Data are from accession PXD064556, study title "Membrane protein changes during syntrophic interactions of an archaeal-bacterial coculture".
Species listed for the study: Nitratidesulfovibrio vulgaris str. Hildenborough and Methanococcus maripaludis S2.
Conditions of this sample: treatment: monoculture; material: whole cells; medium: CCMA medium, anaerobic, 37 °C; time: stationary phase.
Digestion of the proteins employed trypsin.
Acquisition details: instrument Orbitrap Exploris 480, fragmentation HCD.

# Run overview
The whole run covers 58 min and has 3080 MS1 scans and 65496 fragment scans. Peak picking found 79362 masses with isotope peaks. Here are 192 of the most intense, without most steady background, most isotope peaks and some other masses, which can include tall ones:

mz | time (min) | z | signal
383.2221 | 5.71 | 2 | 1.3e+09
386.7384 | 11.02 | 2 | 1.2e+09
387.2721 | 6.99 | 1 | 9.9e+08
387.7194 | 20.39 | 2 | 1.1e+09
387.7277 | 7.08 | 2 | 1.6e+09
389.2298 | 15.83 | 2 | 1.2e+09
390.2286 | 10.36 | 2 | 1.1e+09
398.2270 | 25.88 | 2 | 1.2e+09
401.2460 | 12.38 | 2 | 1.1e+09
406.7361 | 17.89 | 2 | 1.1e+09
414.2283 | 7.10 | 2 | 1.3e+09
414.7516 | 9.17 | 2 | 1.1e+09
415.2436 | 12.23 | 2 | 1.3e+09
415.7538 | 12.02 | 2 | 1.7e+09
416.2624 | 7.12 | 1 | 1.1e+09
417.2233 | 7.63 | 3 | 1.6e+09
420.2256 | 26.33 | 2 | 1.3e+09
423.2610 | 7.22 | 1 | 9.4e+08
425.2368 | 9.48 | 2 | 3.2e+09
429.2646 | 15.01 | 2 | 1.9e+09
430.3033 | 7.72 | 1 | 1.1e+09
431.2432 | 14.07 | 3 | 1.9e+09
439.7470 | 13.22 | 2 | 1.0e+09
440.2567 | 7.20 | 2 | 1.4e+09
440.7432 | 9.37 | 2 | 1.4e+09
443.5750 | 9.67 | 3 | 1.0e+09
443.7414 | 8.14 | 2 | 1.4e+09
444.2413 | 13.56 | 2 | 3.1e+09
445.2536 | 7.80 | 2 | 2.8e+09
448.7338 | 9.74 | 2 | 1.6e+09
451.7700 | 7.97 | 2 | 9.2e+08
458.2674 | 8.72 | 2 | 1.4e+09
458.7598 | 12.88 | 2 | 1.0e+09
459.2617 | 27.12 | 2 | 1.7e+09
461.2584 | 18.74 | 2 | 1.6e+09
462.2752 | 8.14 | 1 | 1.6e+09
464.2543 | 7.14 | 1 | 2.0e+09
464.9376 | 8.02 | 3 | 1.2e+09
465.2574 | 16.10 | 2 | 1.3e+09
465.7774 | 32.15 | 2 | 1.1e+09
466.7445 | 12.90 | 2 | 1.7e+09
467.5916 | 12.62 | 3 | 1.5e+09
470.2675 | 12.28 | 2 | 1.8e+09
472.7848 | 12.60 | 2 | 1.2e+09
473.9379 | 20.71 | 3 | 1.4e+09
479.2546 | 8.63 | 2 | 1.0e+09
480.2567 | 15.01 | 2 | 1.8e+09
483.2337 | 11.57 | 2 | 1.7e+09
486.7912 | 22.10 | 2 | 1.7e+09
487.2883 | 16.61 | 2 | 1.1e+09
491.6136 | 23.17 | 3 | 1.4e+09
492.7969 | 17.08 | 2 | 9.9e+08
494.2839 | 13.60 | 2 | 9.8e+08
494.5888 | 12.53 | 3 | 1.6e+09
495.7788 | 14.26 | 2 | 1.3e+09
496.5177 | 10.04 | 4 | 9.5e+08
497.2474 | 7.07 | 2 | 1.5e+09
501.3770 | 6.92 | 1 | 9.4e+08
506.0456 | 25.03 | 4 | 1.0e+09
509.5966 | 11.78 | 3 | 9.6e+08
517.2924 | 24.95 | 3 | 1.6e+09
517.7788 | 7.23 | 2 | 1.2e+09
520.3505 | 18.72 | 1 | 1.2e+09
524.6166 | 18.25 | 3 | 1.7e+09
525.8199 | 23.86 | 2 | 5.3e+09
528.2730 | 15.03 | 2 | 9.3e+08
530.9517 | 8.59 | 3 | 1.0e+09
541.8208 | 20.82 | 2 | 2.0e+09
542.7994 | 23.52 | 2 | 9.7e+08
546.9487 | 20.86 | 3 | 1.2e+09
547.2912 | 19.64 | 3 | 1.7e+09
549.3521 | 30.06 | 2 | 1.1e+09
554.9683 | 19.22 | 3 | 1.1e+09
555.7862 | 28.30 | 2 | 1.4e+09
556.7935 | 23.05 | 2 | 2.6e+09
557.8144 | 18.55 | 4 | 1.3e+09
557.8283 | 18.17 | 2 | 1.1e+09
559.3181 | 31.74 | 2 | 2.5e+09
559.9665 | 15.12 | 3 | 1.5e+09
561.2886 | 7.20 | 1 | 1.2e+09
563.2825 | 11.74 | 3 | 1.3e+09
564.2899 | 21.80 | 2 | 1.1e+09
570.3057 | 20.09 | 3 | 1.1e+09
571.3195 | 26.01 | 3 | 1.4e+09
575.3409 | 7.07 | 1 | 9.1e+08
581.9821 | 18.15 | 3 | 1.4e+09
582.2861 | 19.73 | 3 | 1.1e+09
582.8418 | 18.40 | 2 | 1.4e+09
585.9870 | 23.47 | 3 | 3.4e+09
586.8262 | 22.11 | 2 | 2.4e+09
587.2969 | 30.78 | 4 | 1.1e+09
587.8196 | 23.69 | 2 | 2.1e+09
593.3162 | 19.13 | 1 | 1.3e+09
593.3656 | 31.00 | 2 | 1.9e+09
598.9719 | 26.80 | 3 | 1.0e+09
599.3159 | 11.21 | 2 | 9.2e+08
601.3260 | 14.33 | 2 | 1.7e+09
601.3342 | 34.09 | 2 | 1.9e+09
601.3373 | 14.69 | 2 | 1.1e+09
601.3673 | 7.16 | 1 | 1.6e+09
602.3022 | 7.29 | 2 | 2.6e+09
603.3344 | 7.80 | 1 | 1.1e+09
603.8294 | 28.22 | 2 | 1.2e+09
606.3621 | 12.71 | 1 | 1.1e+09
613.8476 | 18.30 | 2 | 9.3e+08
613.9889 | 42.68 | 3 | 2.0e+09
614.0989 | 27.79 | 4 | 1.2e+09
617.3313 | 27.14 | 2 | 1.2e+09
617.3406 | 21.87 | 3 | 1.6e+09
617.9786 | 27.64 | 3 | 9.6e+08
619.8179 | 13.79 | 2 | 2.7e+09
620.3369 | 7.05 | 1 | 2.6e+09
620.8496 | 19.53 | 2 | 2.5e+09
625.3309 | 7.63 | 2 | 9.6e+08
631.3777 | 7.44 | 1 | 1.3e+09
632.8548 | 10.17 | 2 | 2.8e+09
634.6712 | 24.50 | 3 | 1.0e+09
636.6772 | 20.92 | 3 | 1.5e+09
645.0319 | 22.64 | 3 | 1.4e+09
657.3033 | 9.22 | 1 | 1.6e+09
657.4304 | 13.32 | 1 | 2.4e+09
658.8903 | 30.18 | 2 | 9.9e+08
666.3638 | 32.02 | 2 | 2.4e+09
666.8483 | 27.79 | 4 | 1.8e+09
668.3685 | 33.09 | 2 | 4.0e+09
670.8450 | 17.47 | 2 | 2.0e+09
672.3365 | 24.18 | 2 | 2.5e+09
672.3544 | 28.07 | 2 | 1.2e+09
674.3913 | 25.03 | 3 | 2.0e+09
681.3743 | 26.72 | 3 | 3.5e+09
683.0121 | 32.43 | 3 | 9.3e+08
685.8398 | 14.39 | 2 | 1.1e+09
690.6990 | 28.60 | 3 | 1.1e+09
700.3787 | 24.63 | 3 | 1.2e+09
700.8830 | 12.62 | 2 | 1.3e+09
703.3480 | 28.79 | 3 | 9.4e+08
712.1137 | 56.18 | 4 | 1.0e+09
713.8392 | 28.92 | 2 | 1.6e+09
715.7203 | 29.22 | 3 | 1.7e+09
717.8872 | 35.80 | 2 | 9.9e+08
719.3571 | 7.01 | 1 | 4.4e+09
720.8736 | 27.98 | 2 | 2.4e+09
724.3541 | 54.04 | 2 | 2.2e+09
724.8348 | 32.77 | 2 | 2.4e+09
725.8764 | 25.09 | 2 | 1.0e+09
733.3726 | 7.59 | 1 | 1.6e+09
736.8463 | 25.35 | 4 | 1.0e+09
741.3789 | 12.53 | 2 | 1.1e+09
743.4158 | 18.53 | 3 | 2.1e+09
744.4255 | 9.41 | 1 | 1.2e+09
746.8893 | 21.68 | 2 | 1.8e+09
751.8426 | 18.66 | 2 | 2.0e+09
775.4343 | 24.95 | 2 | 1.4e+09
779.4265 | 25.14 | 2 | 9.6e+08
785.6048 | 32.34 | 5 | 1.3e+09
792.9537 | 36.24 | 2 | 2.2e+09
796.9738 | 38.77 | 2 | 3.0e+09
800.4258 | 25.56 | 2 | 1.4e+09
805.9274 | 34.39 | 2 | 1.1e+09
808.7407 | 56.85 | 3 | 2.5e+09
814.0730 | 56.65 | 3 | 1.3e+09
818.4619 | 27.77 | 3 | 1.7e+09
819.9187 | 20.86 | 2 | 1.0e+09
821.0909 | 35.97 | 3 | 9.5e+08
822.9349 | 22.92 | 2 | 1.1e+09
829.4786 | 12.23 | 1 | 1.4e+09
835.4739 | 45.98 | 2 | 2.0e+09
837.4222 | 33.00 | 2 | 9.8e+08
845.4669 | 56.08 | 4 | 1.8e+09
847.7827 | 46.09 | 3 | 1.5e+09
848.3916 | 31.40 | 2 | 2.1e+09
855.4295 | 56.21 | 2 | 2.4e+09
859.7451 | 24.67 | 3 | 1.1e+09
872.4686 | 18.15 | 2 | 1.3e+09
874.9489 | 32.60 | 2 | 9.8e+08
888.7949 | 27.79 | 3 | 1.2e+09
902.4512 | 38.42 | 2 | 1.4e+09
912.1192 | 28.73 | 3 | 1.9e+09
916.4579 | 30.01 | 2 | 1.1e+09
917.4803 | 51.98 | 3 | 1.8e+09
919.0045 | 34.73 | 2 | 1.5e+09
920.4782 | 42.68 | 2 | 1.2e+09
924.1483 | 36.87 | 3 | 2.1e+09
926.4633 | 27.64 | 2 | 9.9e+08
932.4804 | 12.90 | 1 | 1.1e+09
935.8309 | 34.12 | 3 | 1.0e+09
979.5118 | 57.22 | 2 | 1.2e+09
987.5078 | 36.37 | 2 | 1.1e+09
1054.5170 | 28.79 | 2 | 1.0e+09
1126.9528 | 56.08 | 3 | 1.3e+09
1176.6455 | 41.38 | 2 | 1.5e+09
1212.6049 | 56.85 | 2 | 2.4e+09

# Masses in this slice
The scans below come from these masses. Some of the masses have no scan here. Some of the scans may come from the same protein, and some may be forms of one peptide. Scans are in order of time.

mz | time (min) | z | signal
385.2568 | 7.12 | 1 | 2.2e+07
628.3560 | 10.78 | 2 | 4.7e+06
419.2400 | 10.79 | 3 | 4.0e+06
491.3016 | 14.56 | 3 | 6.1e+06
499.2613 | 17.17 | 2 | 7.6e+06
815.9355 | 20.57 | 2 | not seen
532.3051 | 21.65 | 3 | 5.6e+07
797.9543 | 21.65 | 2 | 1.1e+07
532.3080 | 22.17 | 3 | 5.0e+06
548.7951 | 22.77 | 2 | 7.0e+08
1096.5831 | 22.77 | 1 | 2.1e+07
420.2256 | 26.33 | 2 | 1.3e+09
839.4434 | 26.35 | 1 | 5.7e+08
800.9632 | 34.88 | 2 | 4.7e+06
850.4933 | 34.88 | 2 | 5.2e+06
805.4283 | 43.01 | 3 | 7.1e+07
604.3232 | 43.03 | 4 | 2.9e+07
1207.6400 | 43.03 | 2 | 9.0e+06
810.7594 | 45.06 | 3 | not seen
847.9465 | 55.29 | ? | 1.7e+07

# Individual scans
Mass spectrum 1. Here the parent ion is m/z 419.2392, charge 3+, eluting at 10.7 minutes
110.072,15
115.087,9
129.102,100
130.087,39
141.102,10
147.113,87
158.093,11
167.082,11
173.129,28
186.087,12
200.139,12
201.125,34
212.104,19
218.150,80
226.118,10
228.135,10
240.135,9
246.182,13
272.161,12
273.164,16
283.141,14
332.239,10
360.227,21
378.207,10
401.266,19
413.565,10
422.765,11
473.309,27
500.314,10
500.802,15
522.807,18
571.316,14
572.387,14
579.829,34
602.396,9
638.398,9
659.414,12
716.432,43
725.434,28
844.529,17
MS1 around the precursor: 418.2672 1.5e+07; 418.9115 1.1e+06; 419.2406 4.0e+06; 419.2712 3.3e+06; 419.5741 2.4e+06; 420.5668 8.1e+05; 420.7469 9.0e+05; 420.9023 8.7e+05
Top hit: PNAEKGSVINVK (prob. 99%)
Identified fragments: 129.102 is y1-H2O; 130.087 is y1-NH3; 147.113 is y1; 158.093 is internal NA-CO; 186.087 is internal NA; 200.139 is internal IN-CO; 212.104 is b2; 228.135 is internal IN; 246.182 is y2; 283.141 is b3; 360.227 is y3; 413.565 is precursor-NH3^3; 422.765 is y8^2; 473.309 is y4; 522.807 is y10^2; 571.316 is y11-NH3^2; 579.829 is y11^2; 659.414 is y6; 716.432 is y7; 844.529 is y8

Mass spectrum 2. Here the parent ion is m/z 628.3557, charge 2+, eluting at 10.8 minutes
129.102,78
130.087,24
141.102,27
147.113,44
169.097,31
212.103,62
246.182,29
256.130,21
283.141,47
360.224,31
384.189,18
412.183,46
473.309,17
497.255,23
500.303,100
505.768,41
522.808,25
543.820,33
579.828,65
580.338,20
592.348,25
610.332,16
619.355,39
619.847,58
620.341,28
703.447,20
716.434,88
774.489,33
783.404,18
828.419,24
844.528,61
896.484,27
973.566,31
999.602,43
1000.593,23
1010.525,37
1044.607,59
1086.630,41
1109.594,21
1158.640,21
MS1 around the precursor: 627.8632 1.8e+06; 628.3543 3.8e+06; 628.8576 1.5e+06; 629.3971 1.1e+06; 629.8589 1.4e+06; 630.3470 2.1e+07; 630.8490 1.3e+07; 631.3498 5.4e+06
The same neutral mass as scan 1, in a different charge state and at about the same time. The peaks in common include scan 1's y1, y2, y3, y4, y7, y8, y10^2 and y11^2.
Top hit: PNAEKGSVINVK (prob. 99%)
Identified fragments: 129.102 is y1-H2O; 130.087 is y1-NH3; 147.113 is y1; 212.103 is b2; 246.182 is y2; 283.141 is b3; 360.224 is y3; 384.189 is a4; 412.183 is b4; 473.309 is y4; 497.255 is b10-NH3^2; 505.768 is b10^2; 522.808 is y10^2; 579.828 is y11^2; 619.355 is precursor-H2O^2; 619.847 is precursor-NH3^2; 716.434 is y7; 783.404 is b8; 844.528 is y8; 896.484 is b9; 973.566 is y9; 1010.525 is b10; 1044.607 is y10; 1109.594 is b11; 1158.640 is y11

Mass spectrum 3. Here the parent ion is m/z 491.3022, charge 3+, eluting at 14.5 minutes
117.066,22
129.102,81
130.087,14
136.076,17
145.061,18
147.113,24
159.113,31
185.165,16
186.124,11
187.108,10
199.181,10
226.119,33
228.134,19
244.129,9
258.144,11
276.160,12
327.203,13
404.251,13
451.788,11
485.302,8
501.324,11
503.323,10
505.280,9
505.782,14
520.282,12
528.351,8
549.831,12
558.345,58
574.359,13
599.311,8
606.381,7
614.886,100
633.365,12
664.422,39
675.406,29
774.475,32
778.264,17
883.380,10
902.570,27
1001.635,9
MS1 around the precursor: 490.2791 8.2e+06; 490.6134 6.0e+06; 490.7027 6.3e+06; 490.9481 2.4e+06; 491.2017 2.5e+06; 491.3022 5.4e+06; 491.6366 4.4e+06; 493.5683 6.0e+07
Top hit: GSVINVKVTAVKEK (prob. 99%)
Identified fragments: 117.066 is a2; 129.102 is y1-H2O; 130.087 is y1-NH3; 145.061 is b2; 147.113 is y1; 159.113 is internal SV-CO; 187.108 is internal SV; 226.119 is b3-H2O; 228.134 is internal IN; 244.129 is b3; 258.144 is y2-H2O; 276.160 is y2; 327.203 is internal VIN; 404.251 is y3; 451.788 is y8^2; 485.302 is precursor-H2O^3; 501.324 is y9^2; 503.323 is y4; 549.831 is y10-NH3^2; 558.345 is y10^2; 574.359 is y5; 614.886 is y11^2; 664.422 is y12^2; 675.406 is y6; 774.475 is y7; 902.570 is y8; 1001.635 is y9

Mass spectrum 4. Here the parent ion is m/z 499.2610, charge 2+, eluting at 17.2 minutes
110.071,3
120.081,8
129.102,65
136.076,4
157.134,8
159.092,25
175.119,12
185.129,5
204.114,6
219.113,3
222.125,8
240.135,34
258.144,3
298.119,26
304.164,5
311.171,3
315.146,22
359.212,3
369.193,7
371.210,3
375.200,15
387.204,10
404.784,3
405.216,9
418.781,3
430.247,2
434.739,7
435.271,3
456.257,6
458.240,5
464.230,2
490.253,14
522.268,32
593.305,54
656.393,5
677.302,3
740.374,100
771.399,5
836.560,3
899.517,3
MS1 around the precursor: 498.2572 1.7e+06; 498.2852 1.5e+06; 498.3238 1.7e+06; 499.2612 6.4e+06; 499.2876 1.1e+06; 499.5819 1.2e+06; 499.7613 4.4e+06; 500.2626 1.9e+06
Top hit: EKFAFAER (prob. 99%)
Identified fragments: 120.081 is imm. F; 175.119 is y1; 219.113 is internal FA; 240.135 is b2-H2O; 258.144 is b2; 304.164 is y2; 375.200 is y3; 387.204 is b3-H2O; 405.216 is b3; 434.739 is y7^2; 458.240 is b4-H2O; 490.253 is precursor-H2O^2; 522.268 is y4; 593.305 is y5; 740.374 is y6

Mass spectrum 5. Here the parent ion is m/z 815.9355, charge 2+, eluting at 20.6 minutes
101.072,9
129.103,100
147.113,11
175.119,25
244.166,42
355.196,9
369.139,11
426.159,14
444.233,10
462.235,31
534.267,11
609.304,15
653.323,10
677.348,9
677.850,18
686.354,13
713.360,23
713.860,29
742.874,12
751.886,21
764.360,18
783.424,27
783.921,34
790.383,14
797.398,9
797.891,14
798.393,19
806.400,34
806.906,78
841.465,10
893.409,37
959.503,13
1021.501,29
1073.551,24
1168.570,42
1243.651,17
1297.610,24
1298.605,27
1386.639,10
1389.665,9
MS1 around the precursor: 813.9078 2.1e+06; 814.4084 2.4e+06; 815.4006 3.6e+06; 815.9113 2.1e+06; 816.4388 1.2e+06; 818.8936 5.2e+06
Top hit: KLEDELLHTQYNK (prob. 90%)
Identified fragments: 101.072 is imm. Q; 129.103 is y1-H2O; 147.113 is y1; 534.267 is y4-H2O; 653.323 is y5; 677.348 is b11-NH3^2; 742.874 is b12^2; 751.886 is y12^2; 790.383 is y6; 841.465 is b7; 1389.665 is y11

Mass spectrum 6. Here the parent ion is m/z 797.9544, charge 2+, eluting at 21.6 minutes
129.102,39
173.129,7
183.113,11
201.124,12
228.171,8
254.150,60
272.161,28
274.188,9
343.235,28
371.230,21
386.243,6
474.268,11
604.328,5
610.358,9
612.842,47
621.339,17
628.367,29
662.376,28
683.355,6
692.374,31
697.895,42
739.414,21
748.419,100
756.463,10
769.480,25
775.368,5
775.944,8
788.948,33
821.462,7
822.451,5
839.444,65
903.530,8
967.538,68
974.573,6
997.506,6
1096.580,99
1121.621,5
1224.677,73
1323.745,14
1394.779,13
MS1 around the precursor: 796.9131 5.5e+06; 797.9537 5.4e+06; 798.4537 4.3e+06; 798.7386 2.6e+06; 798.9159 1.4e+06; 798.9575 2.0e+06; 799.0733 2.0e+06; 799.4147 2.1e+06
Top hit: VTAVKEKFAFAERV (prob. 99%)
Identified fragments: 173.129 is a2; 183.113 is b2-H2O; 201.124 is b2; 228.171 is internal VK; 254.150 is b3-H2O; 272.161 is b3; 274.188 is y2; 343.235 is a4; 371.230 is b4; 386.243 is internal KEK; 474.268 is y4; 604.328 is y10-NH3^2; 610.358 is b6-H2O; 612.842 is y10^2; 621.339 is y5; 628.367 is b6; 662.376 is y11^2; 692.374 is y6; 697.895 is y12^2; 739.414 is b13^2; 748.419 is y13^2; 756.463 is b7; 788.948 is precursor-H2O^2; 839.444 is y7; 903.530 is b8; 967.538 is y8; 974.573 is b9; 1096.580 is y9; 1224.677 is y10; 1323.745 is y11; 1394.779 is y12

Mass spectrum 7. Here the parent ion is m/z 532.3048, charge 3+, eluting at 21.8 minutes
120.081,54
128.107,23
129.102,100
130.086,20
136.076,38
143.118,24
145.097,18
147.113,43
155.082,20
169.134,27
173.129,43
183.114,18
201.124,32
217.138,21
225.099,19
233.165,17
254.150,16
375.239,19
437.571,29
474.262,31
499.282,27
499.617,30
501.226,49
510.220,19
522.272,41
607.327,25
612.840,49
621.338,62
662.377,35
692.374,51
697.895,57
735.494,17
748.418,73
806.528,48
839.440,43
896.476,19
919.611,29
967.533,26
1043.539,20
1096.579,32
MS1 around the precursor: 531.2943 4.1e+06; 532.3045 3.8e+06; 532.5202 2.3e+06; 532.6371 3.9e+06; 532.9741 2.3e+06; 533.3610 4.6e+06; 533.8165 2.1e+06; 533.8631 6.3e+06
Same neutral mass as scan 6, in a different charge state and at about the same time. Shared peaks include that scan's y6, y7, y8, y9, y10^2, y11^2, y12^2 and y13^2.
Top hit: VTAVKEKFAFAERV (prob. 99%)
Identified fragments: 120.081 is imm. F; 173.129 is a2; 183.114 is b2-H2O; 201.124 is b2; 254.150 is b3-H2O; 474.262 is y4; 499.282 is y13^3; 499.617 is y13^3+i; 612.840 is y10^2; 621.338 is y5; 662.377 is y11^2; 692.374 is y6; 697.895 is y12^2; 748.418 is y13^2; 839.440 is y7; 967.533 is y8; 1096.579 is y9

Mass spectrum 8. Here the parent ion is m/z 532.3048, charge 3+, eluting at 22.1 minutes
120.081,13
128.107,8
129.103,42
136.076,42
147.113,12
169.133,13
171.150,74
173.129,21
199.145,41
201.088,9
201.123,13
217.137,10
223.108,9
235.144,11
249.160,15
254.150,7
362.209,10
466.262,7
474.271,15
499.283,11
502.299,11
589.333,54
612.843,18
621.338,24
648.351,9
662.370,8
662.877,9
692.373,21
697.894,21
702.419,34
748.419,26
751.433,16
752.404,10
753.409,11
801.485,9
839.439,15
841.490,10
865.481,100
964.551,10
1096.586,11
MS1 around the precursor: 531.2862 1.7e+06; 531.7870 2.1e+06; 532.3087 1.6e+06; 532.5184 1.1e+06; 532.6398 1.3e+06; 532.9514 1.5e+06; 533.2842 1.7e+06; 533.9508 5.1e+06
Same precursor as scan 7 and at about the same time. Recurring here: scan 7's y6, y7, y9, y10^2, y11^2, y12^2, y13^2 and y13^3.
Top hit: VTAVKEKFAFAERV (prob. 99%)
Identified fragments: 120.081 is imm. F; 173.129 is a2; 201.123 is b2; 254.150 is b3-H2O; 474.271 is y4; 499.283 is y13^3; 612.843 is y10^2; 621.338 is y5; 662.370 is y11^2; 662.877 is y11^2+i; 692.373 is y6; 697.894 is y12^2; 748.419 is y13^2; 839.439 is y7; 1096.586 is y9
Probably mixed in: VVYLSGNLAK, 2+, precursor 532.31. Ions: 147.113 is y1; 199.145 is b2; 362.209 is b3; 502.299 is y5; 589.333 is y6; 702.419 is y7; 865.481 is y8; 964.551 is y9

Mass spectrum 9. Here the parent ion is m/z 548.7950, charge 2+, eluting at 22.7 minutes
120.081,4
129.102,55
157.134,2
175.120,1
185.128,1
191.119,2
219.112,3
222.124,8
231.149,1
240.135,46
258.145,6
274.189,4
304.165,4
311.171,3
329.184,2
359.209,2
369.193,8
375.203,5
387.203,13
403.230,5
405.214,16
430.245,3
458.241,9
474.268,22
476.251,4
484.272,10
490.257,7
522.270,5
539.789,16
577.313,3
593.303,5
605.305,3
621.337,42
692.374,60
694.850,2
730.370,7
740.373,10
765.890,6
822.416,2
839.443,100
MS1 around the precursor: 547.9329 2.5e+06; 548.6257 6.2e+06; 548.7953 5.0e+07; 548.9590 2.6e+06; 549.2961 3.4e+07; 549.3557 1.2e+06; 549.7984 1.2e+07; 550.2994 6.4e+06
Relative to scan 4, the neutral mass is about 99.07 Da heavier. Recurring here: scan 4's b2 and b3. Shifted by that mass: scan 4's y1 to 274.189 (y2 here), y2 to 403.230 (y3 here), y3 to 474.268 (y4 here), y4 to 621.337 (y5 here), y5 to 692.374 (y6 here).
Top hit: EKFAFAERV (prob. 99%)
Identified fragments: 120.081 is imm. F; 191.119 is internal FA-CO; 219.112 is internal FA; 240.135 is b2-H2O; 258.145 is b2; 274.189 is y2; 311.171 is y5^2; 387.203 is b3-H2O; 403.230 is y3; 405.214 is b3; 458.241 is b4-H2O; 474.268 is y4; 476.251 is b4; 484.272 is y8^2; 490.257 is b8^2; 539.789 is precursor-H2O^2; 605.305 is b5-H2O; 621.337 is y5; 692.374 is y6; 822.416 is y7-NH3; 839.443 is y7

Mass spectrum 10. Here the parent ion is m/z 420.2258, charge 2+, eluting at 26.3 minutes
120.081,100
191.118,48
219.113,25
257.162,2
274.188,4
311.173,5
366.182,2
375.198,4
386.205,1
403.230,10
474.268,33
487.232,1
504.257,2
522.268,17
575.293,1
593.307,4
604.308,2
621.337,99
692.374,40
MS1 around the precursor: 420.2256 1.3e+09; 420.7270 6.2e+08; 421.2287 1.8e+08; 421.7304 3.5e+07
Compared with scan 9, this peptide measures about 257.14 Da lighter. The peaks in common include scan 9's y2, y3, y4, y5, y5^2 and y6. Moved by the same mass: scan 9's b4 to 219.113 (b2 here).
Top hit: FAFAERV (prob. 99%)
Identified fragments: 120.081 is imm. F; 191.118 is a2; 219.113 is b2; 257.162 is y2-NH3; 274.188 is y2; 311.173 is y5^2; 366.182 is b3; 386.205 is y3-NH3; 403.230 is y3; 474.268 is y4; 504.257 is internal FAER; 604.308 is y5-NH3; 621.337 is y5; 692.374 is y6

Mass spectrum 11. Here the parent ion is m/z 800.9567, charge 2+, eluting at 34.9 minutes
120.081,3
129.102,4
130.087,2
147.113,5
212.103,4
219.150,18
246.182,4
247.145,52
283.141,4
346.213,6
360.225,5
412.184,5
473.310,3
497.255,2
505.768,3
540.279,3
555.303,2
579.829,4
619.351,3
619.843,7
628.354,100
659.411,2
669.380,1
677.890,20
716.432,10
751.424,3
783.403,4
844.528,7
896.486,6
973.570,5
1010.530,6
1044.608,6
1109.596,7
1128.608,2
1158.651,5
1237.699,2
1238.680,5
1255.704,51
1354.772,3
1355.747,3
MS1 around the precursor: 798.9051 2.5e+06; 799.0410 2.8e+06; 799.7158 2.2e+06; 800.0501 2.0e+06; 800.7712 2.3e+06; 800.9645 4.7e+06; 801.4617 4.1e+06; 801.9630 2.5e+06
Compared with scan 2, this peptide measures about 345.20 Da heavier. The peaks in common include that scan's y3, y4, y7, y8, y9, y10, y11 and y11^2. Shifted by that mass: that scan's b8 to 1128.608 (b11 here), b10 to 1355.747 (b13 here).
Top hit: VFVPNAEKGSVINVK (prob. 99%)
Identified fragments: 120.081 is imm. F; 129.102 is y1-H2O; 130.087 is y1-NH3; 147.113 is y1; 212.103 is internal PN; 219.150 is a2; 246.182 is y2; 247.145 is b2; 283.141 is internal PNA; 346.213 is b3; 360.225 is y3; 412.184 is internal PNAE; 473.310 is y4; 540.279 is b5-NH3; 579.829 is y11^2; 619.351 is y12-H2O^2; 619.843 is y12-NH3^2; 659.411 is y6; 669.380 is y13-NH3^2; 677.890 is y13^2; 716.432 is y7; 751.424 is y14^2; 844.528 is y8; 973.570 is y9; 1044.608 is y10; 1128.608 is b11; 1158.651 is y11; 1237.699 is y12-H2O; 1238.680 is y12-NH3; 1255.704 is y12; 1354.772 is y13; 1355.747 is b13

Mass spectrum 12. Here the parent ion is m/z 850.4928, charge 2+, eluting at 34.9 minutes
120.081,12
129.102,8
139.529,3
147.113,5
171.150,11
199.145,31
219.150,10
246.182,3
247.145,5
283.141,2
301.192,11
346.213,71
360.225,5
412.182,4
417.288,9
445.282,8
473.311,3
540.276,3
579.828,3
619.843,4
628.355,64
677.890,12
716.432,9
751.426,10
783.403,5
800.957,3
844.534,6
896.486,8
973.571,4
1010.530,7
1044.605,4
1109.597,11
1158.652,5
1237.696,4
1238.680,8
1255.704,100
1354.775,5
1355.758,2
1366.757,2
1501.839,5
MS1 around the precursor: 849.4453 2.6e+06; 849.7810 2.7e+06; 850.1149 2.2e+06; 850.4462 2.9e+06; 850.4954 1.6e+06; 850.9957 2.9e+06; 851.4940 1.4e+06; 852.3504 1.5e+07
Relative to scan 11, this peptide measures about 99.07 Da heavier. The two peak together, so the shorter may have broken off the longer in the ion source. The peaks in common include scan 11's y9, y10, y11, y11^2, y12, y13, y13^2 and y14^2. Shifted by that mass: that scan's b2 to 346.213 (b3 here), b3 to 445.282 (b4 here).
Top hit: VVFVPNAEKGSVINVK (prob. 99%)
Identified fragments: 120.081 is imm. F; 129.102 is y1-H2O; 147.113 is y1; 171.150 is a2; 199.145 is b2; 219.150 is internal VF-CO; 246.182 is y2; 247.145 is internal VF; 283.141 is internal PNA; 346.213 is b3; 360.225 is y3; 412.182 is internal PNAE; 417.288 is a4; 445.282 is b4; 473.311 is y4; 540.276 is internal PNAEK; 579.828 is y11^2; 619.843 is y12-NH3^2; 628.355 is y12^2; 677.890 is y13^2; 716.432 is y7; 751.426 is y14^2; 800.957 is y15^2; 844.534 is y8; 973.571 is y9; 1044.605 is y10; 1158.652 is y11; 1237.696 is y12-H2O; 1238.680 is y12-NH3; 1255.704 is y12; 1354.775 is y13; 1501.839 is y14

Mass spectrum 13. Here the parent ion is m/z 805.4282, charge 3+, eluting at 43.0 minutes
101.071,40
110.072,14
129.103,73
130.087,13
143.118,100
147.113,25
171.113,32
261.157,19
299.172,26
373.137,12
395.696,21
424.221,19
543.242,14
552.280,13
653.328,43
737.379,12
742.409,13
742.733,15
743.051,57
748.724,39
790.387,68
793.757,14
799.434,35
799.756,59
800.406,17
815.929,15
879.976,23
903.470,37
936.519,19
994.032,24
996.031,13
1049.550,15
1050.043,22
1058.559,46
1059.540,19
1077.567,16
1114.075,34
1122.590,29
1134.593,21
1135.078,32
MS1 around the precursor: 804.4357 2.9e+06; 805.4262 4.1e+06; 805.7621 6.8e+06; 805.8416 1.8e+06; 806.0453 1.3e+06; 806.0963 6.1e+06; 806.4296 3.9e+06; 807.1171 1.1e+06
Against scan 5, the neutral mass is about 783.41 Da heavier. Recurring here: that scan's y1, y5 and y6. Shifted by that mass, divided by the ion's charge: scan 5's b12^2 to 1134.593 (b19^2 here).
Top hit: GIQEDIKKLEDELLHTQYNK (prob. 99%)
Identified fragments: 101.071 is imm. Q; 110.072 is imm. H; 129.103 is y1-H2O; 130.087 is y1-NH3; 143.118 is a2; 147.113 is y1; 171.113 is b2; 261.157 is y2; 299.172 is b3; 373.137 is internal QED; 395.696 is y6^2; 424.221 is y3; 543.242 is b5; 552.280 is y4; 653.328 is y5; 748.724 is y18^3; 790.387 is y6; 799.756 is precursor-NH3^3; 815.929 is y13^2; 879.976 is y14^2; 903.470 is y7; 936.519 is y15^2; 994.032 is y16^2; 996.031 is b17^2; 1049.550 is y17-H2O^2; 1050.043 is y17-NH3^2; 1058.559 is y17^2; 1077.567 is b18^2; 1114.075 is y18-NH3^2; 1122.590 is y18^2; 1134.593 is b19^2

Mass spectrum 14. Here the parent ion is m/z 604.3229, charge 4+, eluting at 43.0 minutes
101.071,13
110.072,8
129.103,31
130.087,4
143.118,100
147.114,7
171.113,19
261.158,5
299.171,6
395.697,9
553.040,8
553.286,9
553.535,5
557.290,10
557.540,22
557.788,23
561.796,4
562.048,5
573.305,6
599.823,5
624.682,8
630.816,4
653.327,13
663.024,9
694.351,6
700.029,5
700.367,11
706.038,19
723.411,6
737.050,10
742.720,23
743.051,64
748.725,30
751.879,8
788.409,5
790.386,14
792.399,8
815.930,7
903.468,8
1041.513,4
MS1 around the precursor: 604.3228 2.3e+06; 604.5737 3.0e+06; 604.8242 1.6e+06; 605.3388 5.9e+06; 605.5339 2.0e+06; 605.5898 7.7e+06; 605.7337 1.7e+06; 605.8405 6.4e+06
Same neutral mass as scan 13, at another charge and at about the same time. Recurring here: that scan's y1, y2, y5, y6, y6^2, y7, y13^2 and y18^3.
Top hit: GIQEDIKKLEDELLHTQYNK (prob. 99%)
Identified fragments: 101.071 is imm. Q; 110.072 is imm. H; 129.103 is y1-H2O; 130.087 is y1-NH3; 143.118 is a2; 147.114 is y1; 171.113 is b2; 261.158 is y2; 299.171 is b3; 395.697 is y6^2; 561.796 is y18^4; 562.048 is y18^4+i; 573.305 is y9^2; 599.823 is precursor-H2O^4; 624.682 is y15^3; 630.816 is y10^2; 653.327 is y5; 663.024 is y16^3; 706.038 is y17^3; 748.725 is y18^3; 751.879 is y12^2; 790.386 is y6; 815.930 is y13^2; 903.468 is y7

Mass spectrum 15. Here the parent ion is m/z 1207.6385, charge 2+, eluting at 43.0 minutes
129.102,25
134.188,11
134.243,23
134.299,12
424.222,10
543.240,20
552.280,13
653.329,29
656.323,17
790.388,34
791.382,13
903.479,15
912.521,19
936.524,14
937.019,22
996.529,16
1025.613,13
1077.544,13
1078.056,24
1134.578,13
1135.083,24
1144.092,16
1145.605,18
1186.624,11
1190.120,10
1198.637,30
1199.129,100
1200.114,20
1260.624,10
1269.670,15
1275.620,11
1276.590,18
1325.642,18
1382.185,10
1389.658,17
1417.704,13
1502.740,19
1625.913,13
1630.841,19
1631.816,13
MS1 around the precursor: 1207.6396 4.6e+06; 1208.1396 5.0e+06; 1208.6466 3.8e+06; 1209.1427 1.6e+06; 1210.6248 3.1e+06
Same neutral mass as scan 14, at another charge and at about the same time. Shared peaks include scan 14's y5, y6 and y7.
Top hit: GIQEDIKKLEDELLHTQYNK (prob. 99%)
Identified fragments: 129.102 is y1-H2O; 424.222 is y3; 543.240 is b5; 552.280 is y4; 653.329 is y5; 656.323 is b6; 790.388 is y6; 903.479 is y7; 912.521 is b8; 936.524 is y15^2; 937.019 is y15^2+i; 1025.613 is b9; 1077.544 is b18^2; 1134.578 is b19^2; 1135.083 is b19^2+i; 1145.605 is y9; 1198.637 is precursor-H2O^2; 1199.129 is precursor-NH3^2; 1260.624 is y10; 1269.670 is b11; 1389.658 is y11; 1502.740 is y12; 1630.841 is y13

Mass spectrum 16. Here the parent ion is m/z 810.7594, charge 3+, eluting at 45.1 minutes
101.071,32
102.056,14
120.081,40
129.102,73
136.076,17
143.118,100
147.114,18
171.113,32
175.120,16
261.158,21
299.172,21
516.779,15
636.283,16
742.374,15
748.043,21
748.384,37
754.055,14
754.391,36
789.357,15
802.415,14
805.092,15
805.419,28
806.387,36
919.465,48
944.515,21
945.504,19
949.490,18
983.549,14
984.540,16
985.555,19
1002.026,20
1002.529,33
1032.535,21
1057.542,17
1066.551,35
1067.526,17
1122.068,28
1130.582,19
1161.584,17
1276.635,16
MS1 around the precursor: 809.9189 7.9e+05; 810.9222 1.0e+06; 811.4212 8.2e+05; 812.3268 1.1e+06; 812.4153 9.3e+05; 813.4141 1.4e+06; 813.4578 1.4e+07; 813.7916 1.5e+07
Against scan 13, the neutral mass is about 15.99 Da heavier. Recurring here: scan 13's b2, b3, y1 and y2. Shifted by that mass, divided by the ion's charge: that scan's y6 to 806.387, y7 to 919.465, y15^2 to 944.515, y16^2 to 1002.026, y17^2 to 1066.551.
Top hit: GIQEDIKKLEDELLH(ox)TQYNK (prob. 70%)
Identified fragments: 101.071 is imm. Q; 102.056 is imm. E; 129.102 is y1-H2O; 136.076 is imm. Y; 143.118 is a2; 147.114 is y1; 171.113 is b2; 261.158 is y2; 299.172 is b3; 516.779 is y8^2; 754.055 is y18^3; 754.391 is y18^3+i; 789.357 is y6-NH3; 805.092 is precursor-NH3^3; 805.419 is precursor-NH3^3+i; 806.387 is y6; 919.465 is y7; 944.515 is y15^2; 1002.026 is y16^2; 1002.529 is y16^2+i; 1057.542 is y17-H2O^2; 1066.551 is y17^2; 1122.068 is y18-NH3^2; 1130.582 is y18^2; 1161.584 is y9; 1276.635 is y10

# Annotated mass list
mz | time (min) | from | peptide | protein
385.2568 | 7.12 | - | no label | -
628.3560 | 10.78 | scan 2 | PNAEKGSVINVK | TRAM domain-containing protein (Q6M142)
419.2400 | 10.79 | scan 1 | PNAEKGSVINVK | TRAM domain-containing protein (Q6M142)
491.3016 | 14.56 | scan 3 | GSVINVKVTAVKEK | TRAM domain-containing protein (Q6M142)
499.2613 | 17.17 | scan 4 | EKFAFAER | TRAM domain-containing protein (Q6M142)
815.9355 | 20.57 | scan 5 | KLEDELLHTQYNK | GTP1/OBG family:ATP/GTP-binding site motif A (P-loop):TGS domain:Small GTP-binding protein domain (Q6LXA9)
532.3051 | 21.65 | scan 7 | VTAVKEKFAFAERV | TRAM domain-containing protein (Q6M142)
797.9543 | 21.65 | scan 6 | VTAVKEKFAFAERV | TRAM domain-containing protein (Q6M142)
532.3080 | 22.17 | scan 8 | VTAVKEKFAFAERV | TRAM domain-containing protein (Q6M142)
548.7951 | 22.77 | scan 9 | EKFAFAERV | TRAM domain-containing protein (Q6M142)
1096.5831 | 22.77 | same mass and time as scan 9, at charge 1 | EKFAFAERV | TRAM domain-containing protein (Q6M142)
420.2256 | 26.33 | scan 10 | FAFAERV | TRAM domain-containing protein (Q6M142)
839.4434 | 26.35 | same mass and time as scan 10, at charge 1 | FAFAERV | TRAM domain-containing protein (Q6M142)
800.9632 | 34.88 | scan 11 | VFVPNAEKGSVINVK | TRAM domain-containing protein (Q6M142)
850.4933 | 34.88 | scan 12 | VVFVPNAEKGSVINVK | TRAM domain-containing protein (Q6M142)
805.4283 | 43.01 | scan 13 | GIQEDIKKLEDELLHTQYNK | GTP1/OBG family:ATP/GTP-binding site motif A (P-loop):TGS domain:Small GTP-binding protein domain (Q6LXA9)
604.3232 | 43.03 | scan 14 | GIQEDIKKLEDELLHTQYNK | GTP1/OBG family:ATP/GTP-binding site motif A (P-loop):TGS domain:Small GTP-binding protein domain (Q6LXA9)
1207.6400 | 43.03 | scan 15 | GIQEDIKKLEDELLHTQYNK | GTP1/OBG family:ATP/GTP-binding site motif A (P-loop):TGS domain:Small GTP-binding protein domain (Q6LXA9)
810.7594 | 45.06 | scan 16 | GIQEDIKKLEDELLH(ox)TQYNK (uncertain) | GTP1/OBG family:ATP/GTP-binding site motif A (P-loop):TGS domain:Small GTP-binding protein domain (Q6LXA9), if the peptide is right
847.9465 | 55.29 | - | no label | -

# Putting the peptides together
- Scans 1, 2, 3, 4, 6, 7, 8, 9, 10, 11 and 12: 8 peptides of TRAM domain-containing protein (MMP0076, Q6M142). These scans cover residues 40-69 of its 69 residues.
- Scans 5, 13, 14 and 15: 2 peptides of GTP1/OBG family:ATP/GTP-binding site motif A (P-loop):TGS domain:Small GTP-binding protein domain (MMP1443, Q6LXA9). These scans cover residues 7-26 of its 374 residues. Scan 16 may belong here too.